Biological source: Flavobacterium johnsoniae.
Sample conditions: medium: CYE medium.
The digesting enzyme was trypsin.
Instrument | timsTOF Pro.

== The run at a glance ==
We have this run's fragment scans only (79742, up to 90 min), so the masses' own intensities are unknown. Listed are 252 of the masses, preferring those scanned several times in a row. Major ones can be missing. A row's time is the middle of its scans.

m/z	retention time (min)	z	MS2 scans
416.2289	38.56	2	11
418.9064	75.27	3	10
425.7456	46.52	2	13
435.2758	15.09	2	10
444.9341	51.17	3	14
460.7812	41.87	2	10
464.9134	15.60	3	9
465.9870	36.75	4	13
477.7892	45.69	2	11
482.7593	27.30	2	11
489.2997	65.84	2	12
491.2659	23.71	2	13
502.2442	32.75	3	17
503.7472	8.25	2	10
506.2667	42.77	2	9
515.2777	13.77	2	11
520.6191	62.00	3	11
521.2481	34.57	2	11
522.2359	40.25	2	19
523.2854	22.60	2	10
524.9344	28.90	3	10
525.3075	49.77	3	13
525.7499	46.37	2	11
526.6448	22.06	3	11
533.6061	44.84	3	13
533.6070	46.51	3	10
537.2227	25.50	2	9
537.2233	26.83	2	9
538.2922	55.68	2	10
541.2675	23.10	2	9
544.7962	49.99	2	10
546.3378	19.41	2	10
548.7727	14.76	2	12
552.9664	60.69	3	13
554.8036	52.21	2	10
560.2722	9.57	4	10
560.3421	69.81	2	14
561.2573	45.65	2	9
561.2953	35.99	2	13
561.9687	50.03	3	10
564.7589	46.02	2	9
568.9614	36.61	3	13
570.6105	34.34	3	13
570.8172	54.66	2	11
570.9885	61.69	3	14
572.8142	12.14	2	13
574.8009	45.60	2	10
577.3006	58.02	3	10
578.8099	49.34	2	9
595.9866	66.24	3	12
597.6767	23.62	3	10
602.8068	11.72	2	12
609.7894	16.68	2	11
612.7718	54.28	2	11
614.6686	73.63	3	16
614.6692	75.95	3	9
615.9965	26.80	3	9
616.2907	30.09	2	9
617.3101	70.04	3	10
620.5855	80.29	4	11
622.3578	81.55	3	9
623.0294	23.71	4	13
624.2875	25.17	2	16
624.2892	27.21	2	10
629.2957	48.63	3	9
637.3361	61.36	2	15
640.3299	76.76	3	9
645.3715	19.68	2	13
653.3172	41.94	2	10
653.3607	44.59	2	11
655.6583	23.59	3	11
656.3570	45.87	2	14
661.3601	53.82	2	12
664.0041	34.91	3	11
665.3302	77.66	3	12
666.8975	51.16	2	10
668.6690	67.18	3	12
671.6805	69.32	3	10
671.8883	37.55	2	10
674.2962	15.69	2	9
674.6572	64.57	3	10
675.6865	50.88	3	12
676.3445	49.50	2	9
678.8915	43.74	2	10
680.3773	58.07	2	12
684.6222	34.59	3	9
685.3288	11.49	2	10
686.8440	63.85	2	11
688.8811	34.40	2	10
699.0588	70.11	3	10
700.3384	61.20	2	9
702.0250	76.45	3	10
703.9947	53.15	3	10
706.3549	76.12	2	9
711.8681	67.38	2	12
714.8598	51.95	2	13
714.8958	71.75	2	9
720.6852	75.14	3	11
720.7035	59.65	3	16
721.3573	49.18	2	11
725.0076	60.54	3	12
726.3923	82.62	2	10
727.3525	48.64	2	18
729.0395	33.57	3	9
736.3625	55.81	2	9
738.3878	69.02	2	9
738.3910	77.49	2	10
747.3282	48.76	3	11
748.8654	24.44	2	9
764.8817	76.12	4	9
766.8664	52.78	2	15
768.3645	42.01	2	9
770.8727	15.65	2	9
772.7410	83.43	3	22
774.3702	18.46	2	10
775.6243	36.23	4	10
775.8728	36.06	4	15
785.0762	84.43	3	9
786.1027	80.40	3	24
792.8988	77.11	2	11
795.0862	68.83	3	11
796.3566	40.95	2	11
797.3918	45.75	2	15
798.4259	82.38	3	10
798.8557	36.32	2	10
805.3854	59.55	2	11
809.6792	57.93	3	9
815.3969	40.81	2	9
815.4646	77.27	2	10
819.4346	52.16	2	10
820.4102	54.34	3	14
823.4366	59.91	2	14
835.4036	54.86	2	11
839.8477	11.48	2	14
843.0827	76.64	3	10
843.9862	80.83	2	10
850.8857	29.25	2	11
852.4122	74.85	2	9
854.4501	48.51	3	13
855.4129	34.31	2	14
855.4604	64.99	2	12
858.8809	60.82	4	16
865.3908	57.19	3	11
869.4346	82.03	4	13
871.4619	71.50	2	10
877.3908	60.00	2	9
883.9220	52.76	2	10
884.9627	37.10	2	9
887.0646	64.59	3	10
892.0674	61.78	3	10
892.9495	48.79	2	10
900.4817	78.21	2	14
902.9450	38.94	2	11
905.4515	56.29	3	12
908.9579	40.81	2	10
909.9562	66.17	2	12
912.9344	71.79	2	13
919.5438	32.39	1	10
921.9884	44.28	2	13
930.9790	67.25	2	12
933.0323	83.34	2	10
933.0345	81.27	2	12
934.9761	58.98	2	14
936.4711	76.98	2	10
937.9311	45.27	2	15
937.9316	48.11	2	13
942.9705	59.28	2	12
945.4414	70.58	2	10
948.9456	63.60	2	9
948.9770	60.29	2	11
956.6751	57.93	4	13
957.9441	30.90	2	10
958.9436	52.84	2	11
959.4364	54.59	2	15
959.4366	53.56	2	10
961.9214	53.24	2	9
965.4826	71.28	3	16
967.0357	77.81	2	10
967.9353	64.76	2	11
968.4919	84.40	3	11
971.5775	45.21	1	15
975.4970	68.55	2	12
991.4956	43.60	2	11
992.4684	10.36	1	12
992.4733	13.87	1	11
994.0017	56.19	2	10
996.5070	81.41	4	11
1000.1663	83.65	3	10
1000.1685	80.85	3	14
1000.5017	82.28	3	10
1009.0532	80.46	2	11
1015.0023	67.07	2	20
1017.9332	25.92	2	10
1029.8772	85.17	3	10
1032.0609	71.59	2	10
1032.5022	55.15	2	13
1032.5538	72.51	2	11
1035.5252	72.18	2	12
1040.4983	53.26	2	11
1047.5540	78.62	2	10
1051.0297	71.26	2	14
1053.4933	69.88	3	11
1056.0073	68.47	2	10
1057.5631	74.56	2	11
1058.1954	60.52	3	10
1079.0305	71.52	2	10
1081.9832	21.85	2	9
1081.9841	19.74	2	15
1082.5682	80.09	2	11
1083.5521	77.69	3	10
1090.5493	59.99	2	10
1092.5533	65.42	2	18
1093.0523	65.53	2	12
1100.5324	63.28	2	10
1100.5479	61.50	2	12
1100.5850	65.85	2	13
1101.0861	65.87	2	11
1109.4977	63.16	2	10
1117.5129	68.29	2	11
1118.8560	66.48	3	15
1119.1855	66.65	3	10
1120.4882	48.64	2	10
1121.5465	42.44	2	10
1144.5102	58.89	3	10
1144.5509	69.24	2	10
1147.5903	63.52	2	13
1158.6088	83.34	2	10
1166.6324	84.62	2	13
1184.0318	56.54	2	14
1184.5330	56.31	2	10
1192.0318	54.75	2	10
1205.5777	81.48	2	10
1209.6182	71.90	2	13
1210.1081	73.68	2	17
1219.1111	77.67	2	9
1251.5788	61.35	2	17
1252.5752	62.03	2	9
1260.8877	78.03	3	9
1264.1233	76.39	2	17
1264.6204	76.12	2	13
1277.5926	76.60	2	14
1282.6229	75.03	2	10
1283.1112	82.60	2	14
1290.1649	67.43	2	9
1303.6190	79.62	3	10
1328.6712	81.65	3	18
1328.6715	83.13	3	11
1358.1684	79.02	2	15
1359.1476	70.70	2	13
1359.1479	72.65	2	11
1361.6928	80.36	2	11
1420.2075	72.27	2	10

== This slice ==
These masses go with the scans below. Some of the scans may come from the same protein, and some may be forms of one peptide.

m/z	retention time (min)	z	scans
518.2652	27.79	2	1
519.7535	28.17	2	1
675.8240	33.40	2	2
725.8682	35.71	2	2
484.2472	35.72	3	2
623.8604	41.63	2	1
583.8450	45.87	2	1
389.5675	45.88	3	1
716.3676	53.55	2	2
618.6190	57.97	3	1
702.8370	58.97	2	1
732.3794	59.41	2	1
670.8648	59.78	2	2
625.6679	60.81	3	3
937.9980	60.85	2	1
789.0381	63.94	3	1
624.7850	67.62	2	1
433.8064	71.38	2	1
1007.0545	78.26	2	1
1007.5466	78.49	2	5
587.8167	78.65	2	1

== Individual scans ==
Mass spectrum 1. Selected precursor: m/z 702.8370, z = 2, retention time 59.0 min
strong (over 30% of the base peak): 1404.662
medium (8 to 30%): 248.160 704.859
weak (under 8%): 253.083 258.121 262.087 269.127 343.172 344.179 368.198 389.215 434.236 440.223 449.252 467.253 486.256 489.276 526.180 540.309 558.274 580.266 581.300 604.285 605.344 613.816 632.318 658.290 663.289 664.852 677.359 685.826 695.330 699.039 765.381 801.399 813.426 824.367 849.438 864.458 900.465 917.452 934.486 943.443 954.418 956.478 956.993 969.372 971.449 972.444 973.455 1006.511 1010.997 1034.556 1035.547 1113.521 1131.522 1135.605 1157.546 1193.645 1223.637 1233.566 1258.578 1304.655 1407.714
Assignment: RADFNYGFWTK, probability 90%
Protein: Alpha/beta hydrolase fold protein (Fjoh_3736, A5FDH2)
Fragment annotation: 248.160 y2, 434.236 y3, 581.300 y4, 801.399 y6, 343.172 b3, 604.285 b5, 824.367 b7, 971.449 b8, 1258.578 b10, 580.266 y9-H2O^2+, 954.418 b8-NH3, 943.443 a8, 1404.662 precursor

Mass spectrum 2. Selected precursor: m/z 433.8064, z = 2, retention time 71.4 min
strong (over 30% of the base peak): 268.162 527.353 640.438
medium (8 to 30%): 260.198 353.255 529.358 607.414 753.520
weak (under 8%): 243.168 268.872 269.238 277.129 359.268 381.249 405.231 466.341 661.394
Assignment: LILPAVLK, probability 98%
Protein: Amidophosphoribosyltransferase (SAMN05444388_101811, A0A1M6Q1S5)
Fragment annotation: 260.198 y2, 359.268 y3, 527.353 y5, 640.438 y6, 753.520 y7, 607.414 b6, 243.168 y2-NH3, 268.162 internal PAV, 381.249 internal LPAV

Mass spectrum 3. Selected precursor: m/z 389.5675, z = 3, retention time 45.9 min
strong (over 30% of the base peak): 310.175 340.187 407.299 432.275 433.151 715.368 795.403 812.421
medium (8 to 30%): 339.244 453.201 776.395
Assignment: LLKPLEYYK, probability 90%
Protein: Amidophosphoribosyltransferase (SAMN05444388_101811, A0A1M6Q1S5)
Fragment annotation: 310.175 y2, 715.368 y5, 812.421 y6, 795.403 y6-NH3, 340.187 internal PLE

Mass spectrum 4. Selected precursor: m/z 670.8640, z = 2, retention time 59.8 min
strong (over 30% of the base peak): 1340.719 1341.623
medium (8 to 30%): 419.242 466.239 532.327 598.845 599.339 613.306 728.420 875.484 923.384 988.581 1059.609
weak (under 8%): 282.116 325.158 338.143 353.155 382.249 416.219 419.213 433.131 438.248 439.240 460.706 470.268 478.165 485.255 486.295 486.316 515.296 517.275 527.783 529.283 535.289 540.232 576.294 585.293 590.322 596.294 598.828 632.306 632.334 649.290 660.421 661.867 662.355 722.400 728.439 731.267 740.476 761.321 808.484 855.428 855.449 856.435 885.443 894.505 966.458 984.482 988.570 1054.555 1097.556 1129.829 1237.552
Assignment: SGHALFIEELPK, probability 99%
Protein: Alpha/beta hydrolase fold protein (Fjoh_3736, A5FDH2)
Fragment annotation: 486.295 y4, 728.420 y6, 875.484 y7, 438.248 y7^2+, 988.570 y8, 1059.609 y9, 598.845 y10^2+, 282.116 b3, 353.155 b4, 466.239 b5, 613.306 b6, 855.428 b8, 984.482 b9, 1097.556 b10, 590.322 y10-NH3^2+, 419.213 b8-H2O^2+, 966.458 b9-H2O, 661.867 precursor-H2O^2+, 662.355 precursor-NH3^2+, 1340.719 precursor
Apparently also in the isolation window: GDDC[+57.0215]SFKLPFR, 2+, precursor 671.31. Ions: 419.242 y3, 532.327 y4, 660.421 y5, 923.384 b8

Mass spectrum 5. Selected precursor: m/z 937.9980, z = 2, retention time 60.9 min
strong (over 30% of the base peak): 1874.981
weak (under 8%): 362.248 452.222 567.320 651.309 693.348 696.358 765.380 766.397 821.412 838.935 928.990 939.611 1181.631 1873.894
Assignment: AKDHLEATAFTITDTLK, probability 60%; or other, probability 40%
Protein: Enoyl-[acyl-carrier-protein] reductase [NADH] (fabV, A5FE91), if the peptide is right
Fragment annotation: 1181.631 y11, 452.222 b4, 765.380 b7, 928.990 precursor-H2O^2+, 1874.981 precursor

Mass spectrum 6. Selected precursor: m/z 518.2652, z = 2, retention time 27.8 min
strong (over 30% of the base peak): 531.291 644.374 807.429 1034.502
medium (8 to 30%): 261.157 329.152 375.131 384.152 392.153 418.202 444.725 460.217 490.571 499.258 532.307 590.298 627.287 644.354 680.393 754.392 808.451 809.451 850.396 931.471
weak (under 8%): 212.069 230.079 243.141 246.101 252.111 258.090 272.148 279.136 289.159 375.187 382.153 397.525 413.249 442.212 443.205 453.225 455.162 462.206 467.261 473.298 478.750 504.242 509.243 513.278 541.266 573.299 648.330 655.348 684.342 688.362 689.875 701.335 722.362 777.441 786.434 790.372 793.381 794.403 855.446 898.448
Assignment: NNYILENR, probability 99%
Protein: Amidophosphoribosyltransferase (SAMN05444388_101811, A0A1M6Q1S5)
Fragment annotation: 289.159 y2, 418.202 y3, 531.291 y4, 644.374 y5, 807.429 y6, 392.153 b3, 513.278 y4-H2O, 375.131 b3-NH3

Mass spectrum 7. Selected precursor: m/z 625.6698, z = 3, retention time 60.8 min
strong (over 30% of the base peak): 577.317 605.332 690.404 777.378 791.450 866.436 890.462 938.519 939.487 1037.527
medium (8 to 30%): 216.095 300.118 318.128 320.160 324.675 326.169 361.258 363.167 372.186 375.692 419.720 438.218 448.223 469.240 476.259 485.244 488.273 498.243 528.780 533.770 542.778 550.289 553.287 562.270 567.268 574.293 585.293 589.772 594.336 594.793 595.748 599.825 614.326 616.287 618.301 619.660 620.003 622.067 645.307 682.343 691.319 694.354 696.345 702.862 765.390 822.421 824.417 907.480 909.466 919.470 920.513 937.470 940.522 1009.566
Assignment: AKDHLEATAFTITDTLK, probability 90%
Protein: Enoyl-[acyl-carrier-protein] reductase [NADH] (fabV, A5FE91)
Fragment annotation: 577.317 y5, 690.404 y6, 791.450 y7, 938.519 y8, 1009.566 y9, 694.354 b6, 765.390 b7, 866.436 b8, 937.470 b9, 469.240 b9^2+, 542.778 b10^2+, 920.513 y8-H2O, 919.470 b9-H2O, 533.770 b10-H2O^2+, 619.660 precursor-H2O^3+, 300.118 internal TDT-H2O, 318.128 internal TDT, 320.160 internal TAF

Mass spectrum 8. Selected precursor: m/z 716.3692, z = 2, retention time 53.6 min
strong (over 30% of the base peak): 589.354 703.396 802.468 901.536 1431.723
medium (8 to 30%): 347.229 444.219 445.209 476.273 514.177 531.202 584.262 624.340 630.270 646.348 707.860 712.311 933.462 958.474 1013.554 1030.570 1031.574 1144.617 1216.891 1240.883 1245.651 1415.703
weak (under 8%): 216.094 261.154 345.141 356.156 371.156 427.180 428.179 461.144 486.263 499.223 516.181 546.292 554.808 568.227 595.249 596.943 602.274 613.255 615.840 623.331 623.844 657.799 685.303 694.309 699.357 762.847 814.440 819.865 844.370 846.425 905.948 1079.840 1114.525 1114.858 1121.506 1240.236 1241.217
Assignment: ADTNEVVNIESIK, probability 99%
Protein: Enoyl-[acyl-carrier-protein] reductase [NADH] (fabV, A5FE91)
Fragment annotation: 347.229 y3, 476.273 y4, 589.354 y5, 703.396 y6, 802.468 y7, 901.536 y8, 1030.570 y9, 1144.617 y10, 1245.651 y11, 623.331 y11^2+, 531.202 b5, 630.270 b6, 1013.554 y9-NH3, 514.177 b5-NH3, 613.255 b6-NH3, 712.311 b7-NH3, 602.274 a6, 707.860 precursor-NH3^2+, 1431.723 precursor, 345.141 internal TNE

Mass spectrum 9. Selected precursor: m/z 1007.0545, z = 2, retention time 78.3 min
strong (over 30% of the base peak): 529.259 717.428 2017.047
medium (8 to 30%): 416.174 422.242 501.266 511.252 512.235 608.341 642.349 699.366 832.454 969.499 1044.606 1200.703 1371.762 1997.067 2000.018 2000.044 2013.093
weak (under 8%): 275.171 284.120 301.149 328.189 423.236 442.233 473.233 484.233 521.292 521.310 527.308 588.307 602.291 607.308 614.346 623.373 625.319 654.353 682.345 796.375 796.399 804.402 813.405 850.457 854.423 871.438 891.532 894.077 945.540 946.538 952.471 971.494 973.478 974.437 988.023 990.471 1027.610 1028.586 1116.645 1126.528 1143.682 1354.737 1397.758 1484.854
Assignment: DSVNIIGNGVVIDPVVFQK, probability 99%
Protein: Adenylosuccinate synthetase (purA, A5FHR3)
Fragment annotation: 275.171 y2, 422.242 y3, 521.310 y4, 717.428 y6, 832.454 y7, 945.540 y8, 1044.606 y9, 1143.682 y10, 1200.703 y11, 1371.762 y13, 1484.854 y14, 416.174 b4, 529.259 b5, 642.349 b6, 699.366 b7, 813.405 b8, 969.499 b10, 1354.737 y13-NH3, 284.120 b3-H2O, 511.252 b5-H2O, 512.235 b5-NH3, 625.319 b6-NH3, 682.345 b7-NH3, 796.375 b8-NH3, 952.471 b10-NH3, 501.266 a5, 614.346 a6, 2013.093 precursor, 301.149 internal SVN, 328.189 internal VID, 946.538 y8 iso1

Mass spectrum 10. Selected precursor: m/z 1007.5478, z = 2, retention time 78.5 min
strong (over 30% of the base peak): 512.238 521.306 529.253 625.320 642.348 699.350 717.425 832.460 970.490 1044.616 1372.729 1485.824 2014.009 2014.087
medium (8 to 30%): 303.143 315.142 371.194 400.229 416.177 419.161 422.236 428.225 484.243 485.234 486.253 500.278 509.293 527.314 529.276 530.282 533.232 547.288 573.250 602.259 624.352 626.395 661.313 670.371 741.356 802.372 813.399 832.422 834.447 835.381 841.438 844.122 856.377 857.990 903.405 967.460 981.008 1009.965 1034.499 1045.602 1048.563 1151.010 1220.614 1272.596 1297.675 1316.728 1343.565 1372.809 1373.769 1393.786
Relative to scan 9, the neutral mass is about 0.99 Da heavier. The peaks in common include scan 9's b4, b5, b6, y3, y4, y6, y7 and y9. Shifted by that mass: that scan's b10 to 970.490, y13 to 1372.729, y14 to 1485.824.
Assignment: DSVNIIGN[+0.9840]GVVIDPVVFQK, probability 65%; or other, probability 35%
Protein: Adenylosuccinate synthetase (purA, A5FHR3), if the peptide is right
Fragment annotation: 422.236 y3, 521.306 y4, 717.425 y6, 832.460 y7, 1044.616 y9, 1372.729 y13, 1485.824 y14, 416.177 b4, 529.253 b5, 642.348 b6, 970.490 b10, 1297.675 b13, 512.238 b5-NH3, 625.320 b6-NH3, 2014.087 precursor, 371.194 internal N[+0.9840]GVV

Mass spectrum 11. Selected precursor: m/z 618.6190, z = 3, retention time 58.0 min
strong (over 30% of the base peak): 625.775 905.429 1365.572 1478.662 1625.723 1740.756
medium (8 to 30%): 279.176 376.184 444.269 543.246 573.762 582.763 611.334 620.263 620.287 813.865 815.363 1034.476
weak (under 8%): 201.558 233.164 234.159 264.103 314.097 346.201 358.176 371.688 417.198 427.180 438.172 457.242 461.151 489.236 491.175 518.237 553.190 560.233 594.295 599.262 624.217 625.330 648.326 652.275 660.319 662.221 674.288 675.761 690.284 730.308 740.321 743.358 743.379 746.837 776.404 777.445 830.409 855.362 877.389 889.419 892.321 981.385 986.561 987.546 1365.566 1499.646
Assignment: LDFIDSEEYMHQAQK, probability 99%
Protein: Adenylosuccinate synthetase (purA, A5FHR3)
Fragment annotation: 611.334 y5, 371.688 y6^2+, 905.429 y7, 1034.476 y8, 625.775 y10^2+, 1365.572 y11, 1478.662 y12, 1625.723 y13, 1740.756 y14, 376.184 b3, 457.242 y4-NH3, 594.295 y5-NH3, 674.288 y11-H2O^2+, 358.176 b3-H2O, 461.151 internal DSEE, 560.233 internal YMHQ

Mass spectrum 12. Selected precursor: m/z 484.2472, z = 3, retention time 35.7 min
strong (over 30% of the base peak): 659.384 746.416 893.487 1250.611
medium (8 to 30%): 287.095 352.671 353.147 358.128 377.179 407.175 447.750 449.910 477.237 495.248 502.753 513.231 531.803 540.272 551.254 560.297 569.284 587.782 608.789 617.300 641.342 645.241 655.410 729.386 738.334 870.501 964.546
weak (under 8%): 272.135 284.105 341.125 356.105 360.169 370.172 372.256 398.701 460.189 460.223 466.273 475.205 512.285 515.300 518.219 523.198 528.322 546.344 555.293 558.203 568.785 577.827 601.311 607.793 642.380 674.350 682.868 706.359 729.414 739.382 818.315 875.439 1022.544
Assignment: SINGDAFSNEIKR, probability 99%
Protein: Enoyl-[acyl-carrier-protein] reductase [NADH] (fabV, A5FE91)
Fragment annotation: 659.384 y5, 746.416 y6, 893.487 y7, 540.272 y9^2+, 568.785 y10^2+, 1250.611 y11, 528.322 y4-NH3, 729.386 y6-NH3, 617.300 y11-NH3^2+

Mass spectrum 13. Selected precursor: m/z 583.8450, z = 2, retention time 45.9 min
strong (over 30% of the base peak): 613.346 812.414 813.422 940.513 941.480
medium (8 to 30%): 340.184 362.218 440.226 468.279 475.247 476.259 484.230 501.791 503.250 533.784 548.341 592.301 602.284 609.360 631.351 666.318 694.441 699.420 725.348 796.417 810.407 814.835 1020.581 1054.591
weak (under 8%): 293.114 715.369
Assignment: LLKPLEYYK, probability 99%
Protein: Amidophosphoribosyltransferase (SAMN05444388_101811, A0A1M6Q1S5)
Fragment annotation: 602.284 y4, 715.369 y5, 812.414 y6, 940.513 y7, 694.441 b6, 1020.581 b8, 501.791 b8-H2O^2+, 468.279 internal KPLE, 503.250 internal PLEY, 666.318 internal PLEYY

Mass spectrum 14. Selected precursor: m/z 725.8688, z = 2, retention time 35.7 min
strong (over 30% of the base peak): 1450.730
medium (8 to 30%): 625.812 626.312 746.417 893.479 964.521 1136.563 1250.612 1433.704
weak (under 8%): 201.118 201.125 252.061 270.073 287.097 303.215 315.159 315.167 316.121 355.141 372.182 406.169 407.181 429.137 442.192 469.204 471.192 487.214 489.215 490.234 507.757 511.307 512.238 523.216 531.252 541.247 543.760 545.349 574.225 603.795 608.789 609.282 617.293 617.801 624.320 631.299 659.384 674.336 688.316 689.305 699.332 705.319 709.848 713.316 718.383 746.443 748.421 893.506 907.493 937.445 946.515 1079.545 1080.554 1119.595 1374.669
The same neutral mass as scan 12, in a different charge state and at about the same time. The peaks in common include scan 12's y5, y6, y7 and y11.
Assignment: SINGDAFSNEIKR, probability 99%
Protein: Enoyl-[acyl-carrier-protein] reductase [NADH] (fabV, A5FE91)
Fragment annotation: 303.215 y2, 545.349 y4, 659.384 y5, 746.417 y6, 893.479 y7, 964.521 y8, 1079.545 y9, 1136.563 y10, 1250.612 y11, 625.812 y11^2+, 201.125 b2, 315.167 b3, 372.182 b4, 487.214 b5, 705.319 b7, 946.515 y8-H2O, 617.293 y11-NH3^2+, 469.204 b5-H2O, 1450.730 precursor, 287.097 internal NGD, 626.312 y11^2+ iso1, 1080.554 y9 iso1

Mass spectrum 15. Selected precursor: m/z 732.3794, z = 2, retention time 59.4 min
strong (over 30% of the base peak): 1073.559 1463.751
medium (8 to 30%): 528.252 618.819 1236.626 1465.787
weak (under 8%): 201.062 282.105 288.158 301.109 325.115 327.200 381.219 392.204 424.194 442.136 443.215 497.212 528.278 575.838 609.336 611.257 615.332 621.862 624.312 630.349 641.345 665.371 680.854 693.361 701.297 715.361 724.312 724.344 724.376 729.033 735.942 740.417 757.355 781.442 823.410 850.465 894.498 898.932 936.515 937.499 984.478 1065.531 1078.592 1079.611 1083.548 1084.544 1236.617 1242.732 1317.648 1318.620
Assignment: NLYHIVDEVYAK, probability 99%
Protein: Amidophosphoribosyltransferase (SAMN05444388_101811, A0A1M6Q1S5)
Fragment annotation: 381.219 y3, 609.336 y5, 724.344 y6, 823.410 y7, 936.515 y8, 1073.559 y9, 1236.626 y10, 618.819 y10^2+, 528.252 b4, 641.345 b5, 740.417 b6, 984.478 b8, 1083.548 b9, 1317.648 b11, 528.278 y9-H2O^2+, 624.312 b5-NH3, 1065.531 b9-H2O, 1463.751 precursor, 443.215 internal VDEV, 1084.544 b9 iso1

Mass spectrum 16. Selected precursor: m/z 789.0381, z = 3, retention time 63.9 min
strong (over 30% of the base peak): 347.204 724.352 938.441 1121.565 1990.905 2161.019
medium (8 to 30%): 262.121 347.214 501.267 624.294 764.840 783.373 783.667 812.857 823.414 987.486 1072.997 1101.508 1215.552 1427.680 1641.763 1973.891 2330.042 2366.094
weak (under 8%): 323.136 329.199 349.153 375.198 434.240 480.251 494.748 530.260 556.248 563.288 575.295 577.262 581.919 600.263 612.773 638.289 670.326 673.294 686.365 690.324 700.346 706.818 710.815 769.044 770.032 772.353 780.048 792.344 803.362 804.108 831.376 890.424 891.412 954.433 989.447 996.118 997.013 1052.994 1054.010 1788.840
Assignment: GFGLSDKPGGAYNYDVYADDIK, probability 99%
Protein: Alpha/beta hydrolase fold protein (Fjoh_3736, A5FDH2)
Fragment annotation: 724.352 y6, 823.414 y7, 938.441 y8, 1101.508 y9, 1215.552 y10, 1788.840 y16, 2161.019 y20, 770.032 y21^3+, 262.121 b3, 375.198 b4, 577.262 b6, 987.486 b11, 1427.680 b14, 1641.763 b16, 1990.905 b19, 624.294 b13-NH3^2+, 812.857 b16-NH3^2+, 1973.891 b19-NH3, 783.373 precursor-NH3^3+, 349.153 internal AYN

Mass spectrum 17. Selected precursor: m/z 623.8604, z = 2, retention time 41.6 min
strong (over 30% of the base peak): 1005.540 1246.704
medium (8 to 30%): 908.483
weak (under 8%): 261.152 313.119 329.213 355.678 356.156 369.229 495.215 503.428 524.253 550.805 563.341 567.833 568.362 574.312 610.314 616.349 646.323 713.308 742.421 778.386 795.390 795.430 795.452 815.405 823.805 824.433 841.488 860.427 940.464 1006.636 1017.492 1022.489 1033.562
Assignment: LKPIGQTFTNK, probability 99%
Protein: Enoyl-[acyl-carrier-protein] reductase [NADH] (fabV, A5FE91)
Fragment annotation: 261.152 y2, 610.314 y5, 795.390 y7, 908.483 y8, 1005.540 y9, 550.805 b10^2+, 778.386 y7-NH3, 1246.704 precursor

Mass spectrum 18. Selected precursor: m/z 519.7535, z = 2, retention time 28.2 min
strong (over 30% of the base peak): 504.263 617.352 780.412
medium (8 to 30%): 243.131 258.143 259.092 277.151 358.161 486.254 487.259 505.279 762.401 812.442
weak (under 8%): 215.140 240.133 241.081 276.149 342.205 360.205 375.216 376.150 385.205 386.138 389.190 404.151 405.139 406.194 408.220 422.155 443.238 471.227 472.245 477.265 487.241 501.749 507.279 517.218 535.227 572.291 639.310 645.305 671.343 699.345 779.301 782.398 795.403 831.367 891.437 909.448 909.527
Assignment: EEYIEVEK, probability 99%
Protein: Alpha/beta hydrolase fold protein (Fjoh_3736, A5FDH2)
Fragment annotation: 375.216 y3, 504.263 y4, 617.352 y5, 780.412 y6, 909.448 y7, 259.092 b2, 422.155 b3, 258.143 y2-H2O, 486.254 y4-H2O, 487.241 y4-NH3, 762.401 y6-H2O, 891.437 y7-H2O, 241.081 b2-H2O, 404.151 b3-H2O, 215.140 internal IE-CO, 243.131 internal IE, 358.161 internal EVE, 406.194 internal EYI

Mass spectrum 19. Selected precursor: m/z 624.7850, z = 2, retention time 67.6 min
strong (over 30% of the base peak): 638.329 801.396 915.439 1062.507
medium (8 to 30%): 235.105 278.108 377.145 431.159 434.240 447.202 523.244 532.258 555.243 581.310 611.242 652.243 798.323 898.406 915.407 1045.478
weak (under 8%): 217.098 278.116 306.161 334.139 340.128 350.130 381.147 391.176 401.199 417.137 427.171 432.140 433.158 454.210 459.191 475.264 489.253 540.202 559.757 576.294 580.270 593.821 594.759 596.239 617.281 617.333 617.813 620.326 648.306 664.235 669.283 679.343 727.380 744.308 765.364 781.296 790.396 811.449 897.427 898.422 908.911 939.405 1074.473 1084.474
Relative to scan 1, the neutral mass is about 156.10 Da lighter. The peaks in common include that scan's y3, y4 and y6.
Assignment: ADFNYGFWTK, probability 99%
Protein: Alpha/beta hydrolase fold protein (Fjoh_3736, A5FDH2)
Fragment annotation: 434.240 y3, 581.310 y4, 638.329 y5, 801.396 y6, 401.199 y6^2+, 915.439 y7, 1062.507 y8, 334.139 b3, 611.242 b5, 620.326 y5-H2O, 897.427 y7-H2O, 898.406 y7-NH3, 1045.478 y8-NH3, 523.244 y8-NH3^2+, 580.270 y9-H2O^2+, 431.159 b4-NH3, 278.116 internal NY, 377.145 internal DFN, 391.176 internal GFW

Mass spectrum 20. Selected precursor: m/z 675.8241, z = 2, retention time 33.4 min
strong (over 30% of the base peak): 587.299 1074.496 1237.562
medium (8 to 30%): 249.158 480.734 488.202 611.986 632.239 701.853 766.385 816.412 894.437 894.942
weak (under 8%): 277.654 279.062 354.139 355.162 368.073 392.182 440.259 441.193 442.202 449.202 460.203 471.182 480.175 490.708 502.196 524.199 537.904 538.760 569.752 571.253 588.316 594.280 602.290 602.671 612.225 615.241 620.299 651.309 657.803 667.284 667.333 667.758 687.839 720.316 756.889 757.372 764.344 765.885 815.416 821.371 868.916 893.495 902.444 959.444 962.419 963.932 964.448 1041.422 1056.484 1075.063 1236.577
Assignment: LYN[+0.9840]GSEVPVDEK, probability 99%
Protein: Enoyl-[acyl-carrier-protein] reductase [NADH] (fabV, A5FE91)
Fragment annotation: 587.299 y5, 815.416 y7, 902.444 y8, 1074.496 y10, 1237.562 y11, 392.182 b3, 449.202 b4, 764.344 b7, 1056.484 y10-H2O, 249.158 a2

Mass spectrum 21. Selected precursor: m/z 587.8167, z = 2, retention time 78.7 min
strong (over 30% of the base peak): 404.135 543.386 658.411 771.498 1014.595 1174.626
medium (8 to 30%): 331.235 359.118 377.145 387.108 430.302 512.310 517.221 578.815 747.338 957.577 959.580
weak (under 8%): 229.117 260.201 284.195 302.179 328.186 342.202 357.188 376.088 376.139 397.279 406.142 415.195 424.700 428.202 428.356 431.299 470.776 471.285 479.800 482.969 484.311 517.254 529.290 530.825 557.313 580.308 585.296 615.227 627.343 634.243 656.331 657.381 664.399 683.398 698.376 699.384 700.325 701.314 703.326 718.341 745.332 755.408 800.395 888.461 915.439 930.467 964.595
Assignment: C[+57.0215]GWLDLVALK, probability 99%
Protein: Adenylosuccinate synthetase (purA, A5FHR3)
Fragment annotation: 260.201 y2, 331.235 y3, 430.302 y4, 543.386 y5, 658.411 y6, 771.498 y7, 957.577 y8, 1014.595 y9, 404.135 b3, 517.221 b4, 745.332 b6, 915.439 b8, 470.776 y8-NH3^2+, 376.139 a3, 578.815 precursor-H2O^2+, 1174.626 precursor, 229.117 internal LD, 284.195 internal LVA, 328.186 internal DLV, 342.202 internal LDL, 397.279 internal LVAL, 415.195 internal WLD

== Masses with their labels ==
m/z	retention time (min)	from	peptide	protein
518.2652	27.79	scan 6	NNYILENR	Amidophosphoribosyltransferase (A0A1M6Q1S5)
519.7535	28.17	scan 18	EEYIEVEK	Alpha/beta hydrolase fold protein (A5FDH2)
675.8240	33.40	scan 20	LYN[+0.9840]GSEVPVDEK	fabV
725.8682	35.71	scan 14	SINGDAFSNEIKR	fabV
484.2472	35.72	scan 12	SINGDAFSNEIKR	fabV
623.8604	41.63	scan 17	LKPIGQTFTNK	fabV
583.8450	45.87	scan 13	LLKPLEYYK	Amidophosphoribosyltransferase (A0A1M6Q1S5)
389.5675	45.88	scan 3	LLKPLEYYK	Amidophosphoribosyltransferase (A0A1M6Q1S5)
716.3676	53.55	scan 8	ADTNEVVNIESIK	fabV
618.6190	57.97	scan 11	LDFIDSEEYMHQAQK	purA
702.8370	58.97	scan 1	RADFNYGFWTK	Alpha/beta hydrolase fold protein (A5FDH2)
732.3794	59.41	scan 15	NLYHIVDEVYAK	Amidophosphoribosyltransferase (A0A1M6Q1S5)
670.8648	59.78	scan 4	SGHALFIEELPK	Alpha/beta hydrolase fold protein (A5FDH2)
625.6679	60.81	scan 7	AKDHLEATAFTITDTLK	fabV
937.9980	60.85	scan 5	AKDHLEATAFTITDTLK (uncertain)	fabV, if the peptide is right
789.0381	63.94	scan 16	GFGLSDKPGGAYNYDVYADDIK	Alpha/beta hydrolase fold protein (A5FDH2)
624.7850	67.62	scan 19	ADFNYGFWTK	Alpha/beta hydrolase fold protein (A5FDH2)
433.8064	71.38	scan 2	LILPAVLK	Amidophosphoribosyltransferase (A0A1M6Q1S5)
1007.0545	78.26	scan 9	DSVNIIGNGVVIDPVVFQK	purA
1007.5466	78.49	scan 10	DSVNIIGN[+0.9840]GVVIDPVVFQK (uncertain)	purA, if the peptide is right
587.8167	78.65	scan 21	C[+57.0215]GWLDLVALK	purA

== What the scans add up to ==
- Scans 1, 4, 16, 18 and 19: 5 peptides of Alpha/beta hydrolase fold protein (Fjoh_3736, A5FDH2). These scans cover residues 37-44, 93-114, 165-175 and 284-295 of its 305 residues.
- Scans 2, 3, 6, 13 and 15: 4 peptides of Amidophosphoribosyltransferase (SAMN05444388_101811, A0A1M6Q1S5). These scans cover residues 16-24, 345-352, 390-397 and 524-535 of its 632 residues.
- Scans 7, 8, 12, 14, 17 and 20: 5 peptides of Enoyl-[acyl-carrier-protein] reductase [NADH] (fabV, A5FE91). These scans cover residues 106-118, 156-166, 242-258, 315-326 and 384-396 of its 396 residues. Scan 5 may belong here too.
- Scans 9, 11 and 21: 3 peptides of Adenylosuccinate synthetase (purA, A5FHR3). These scans cover residues 63-81, 199-213 and 307-316 of its 423 residues. Scan 10 may belong here too.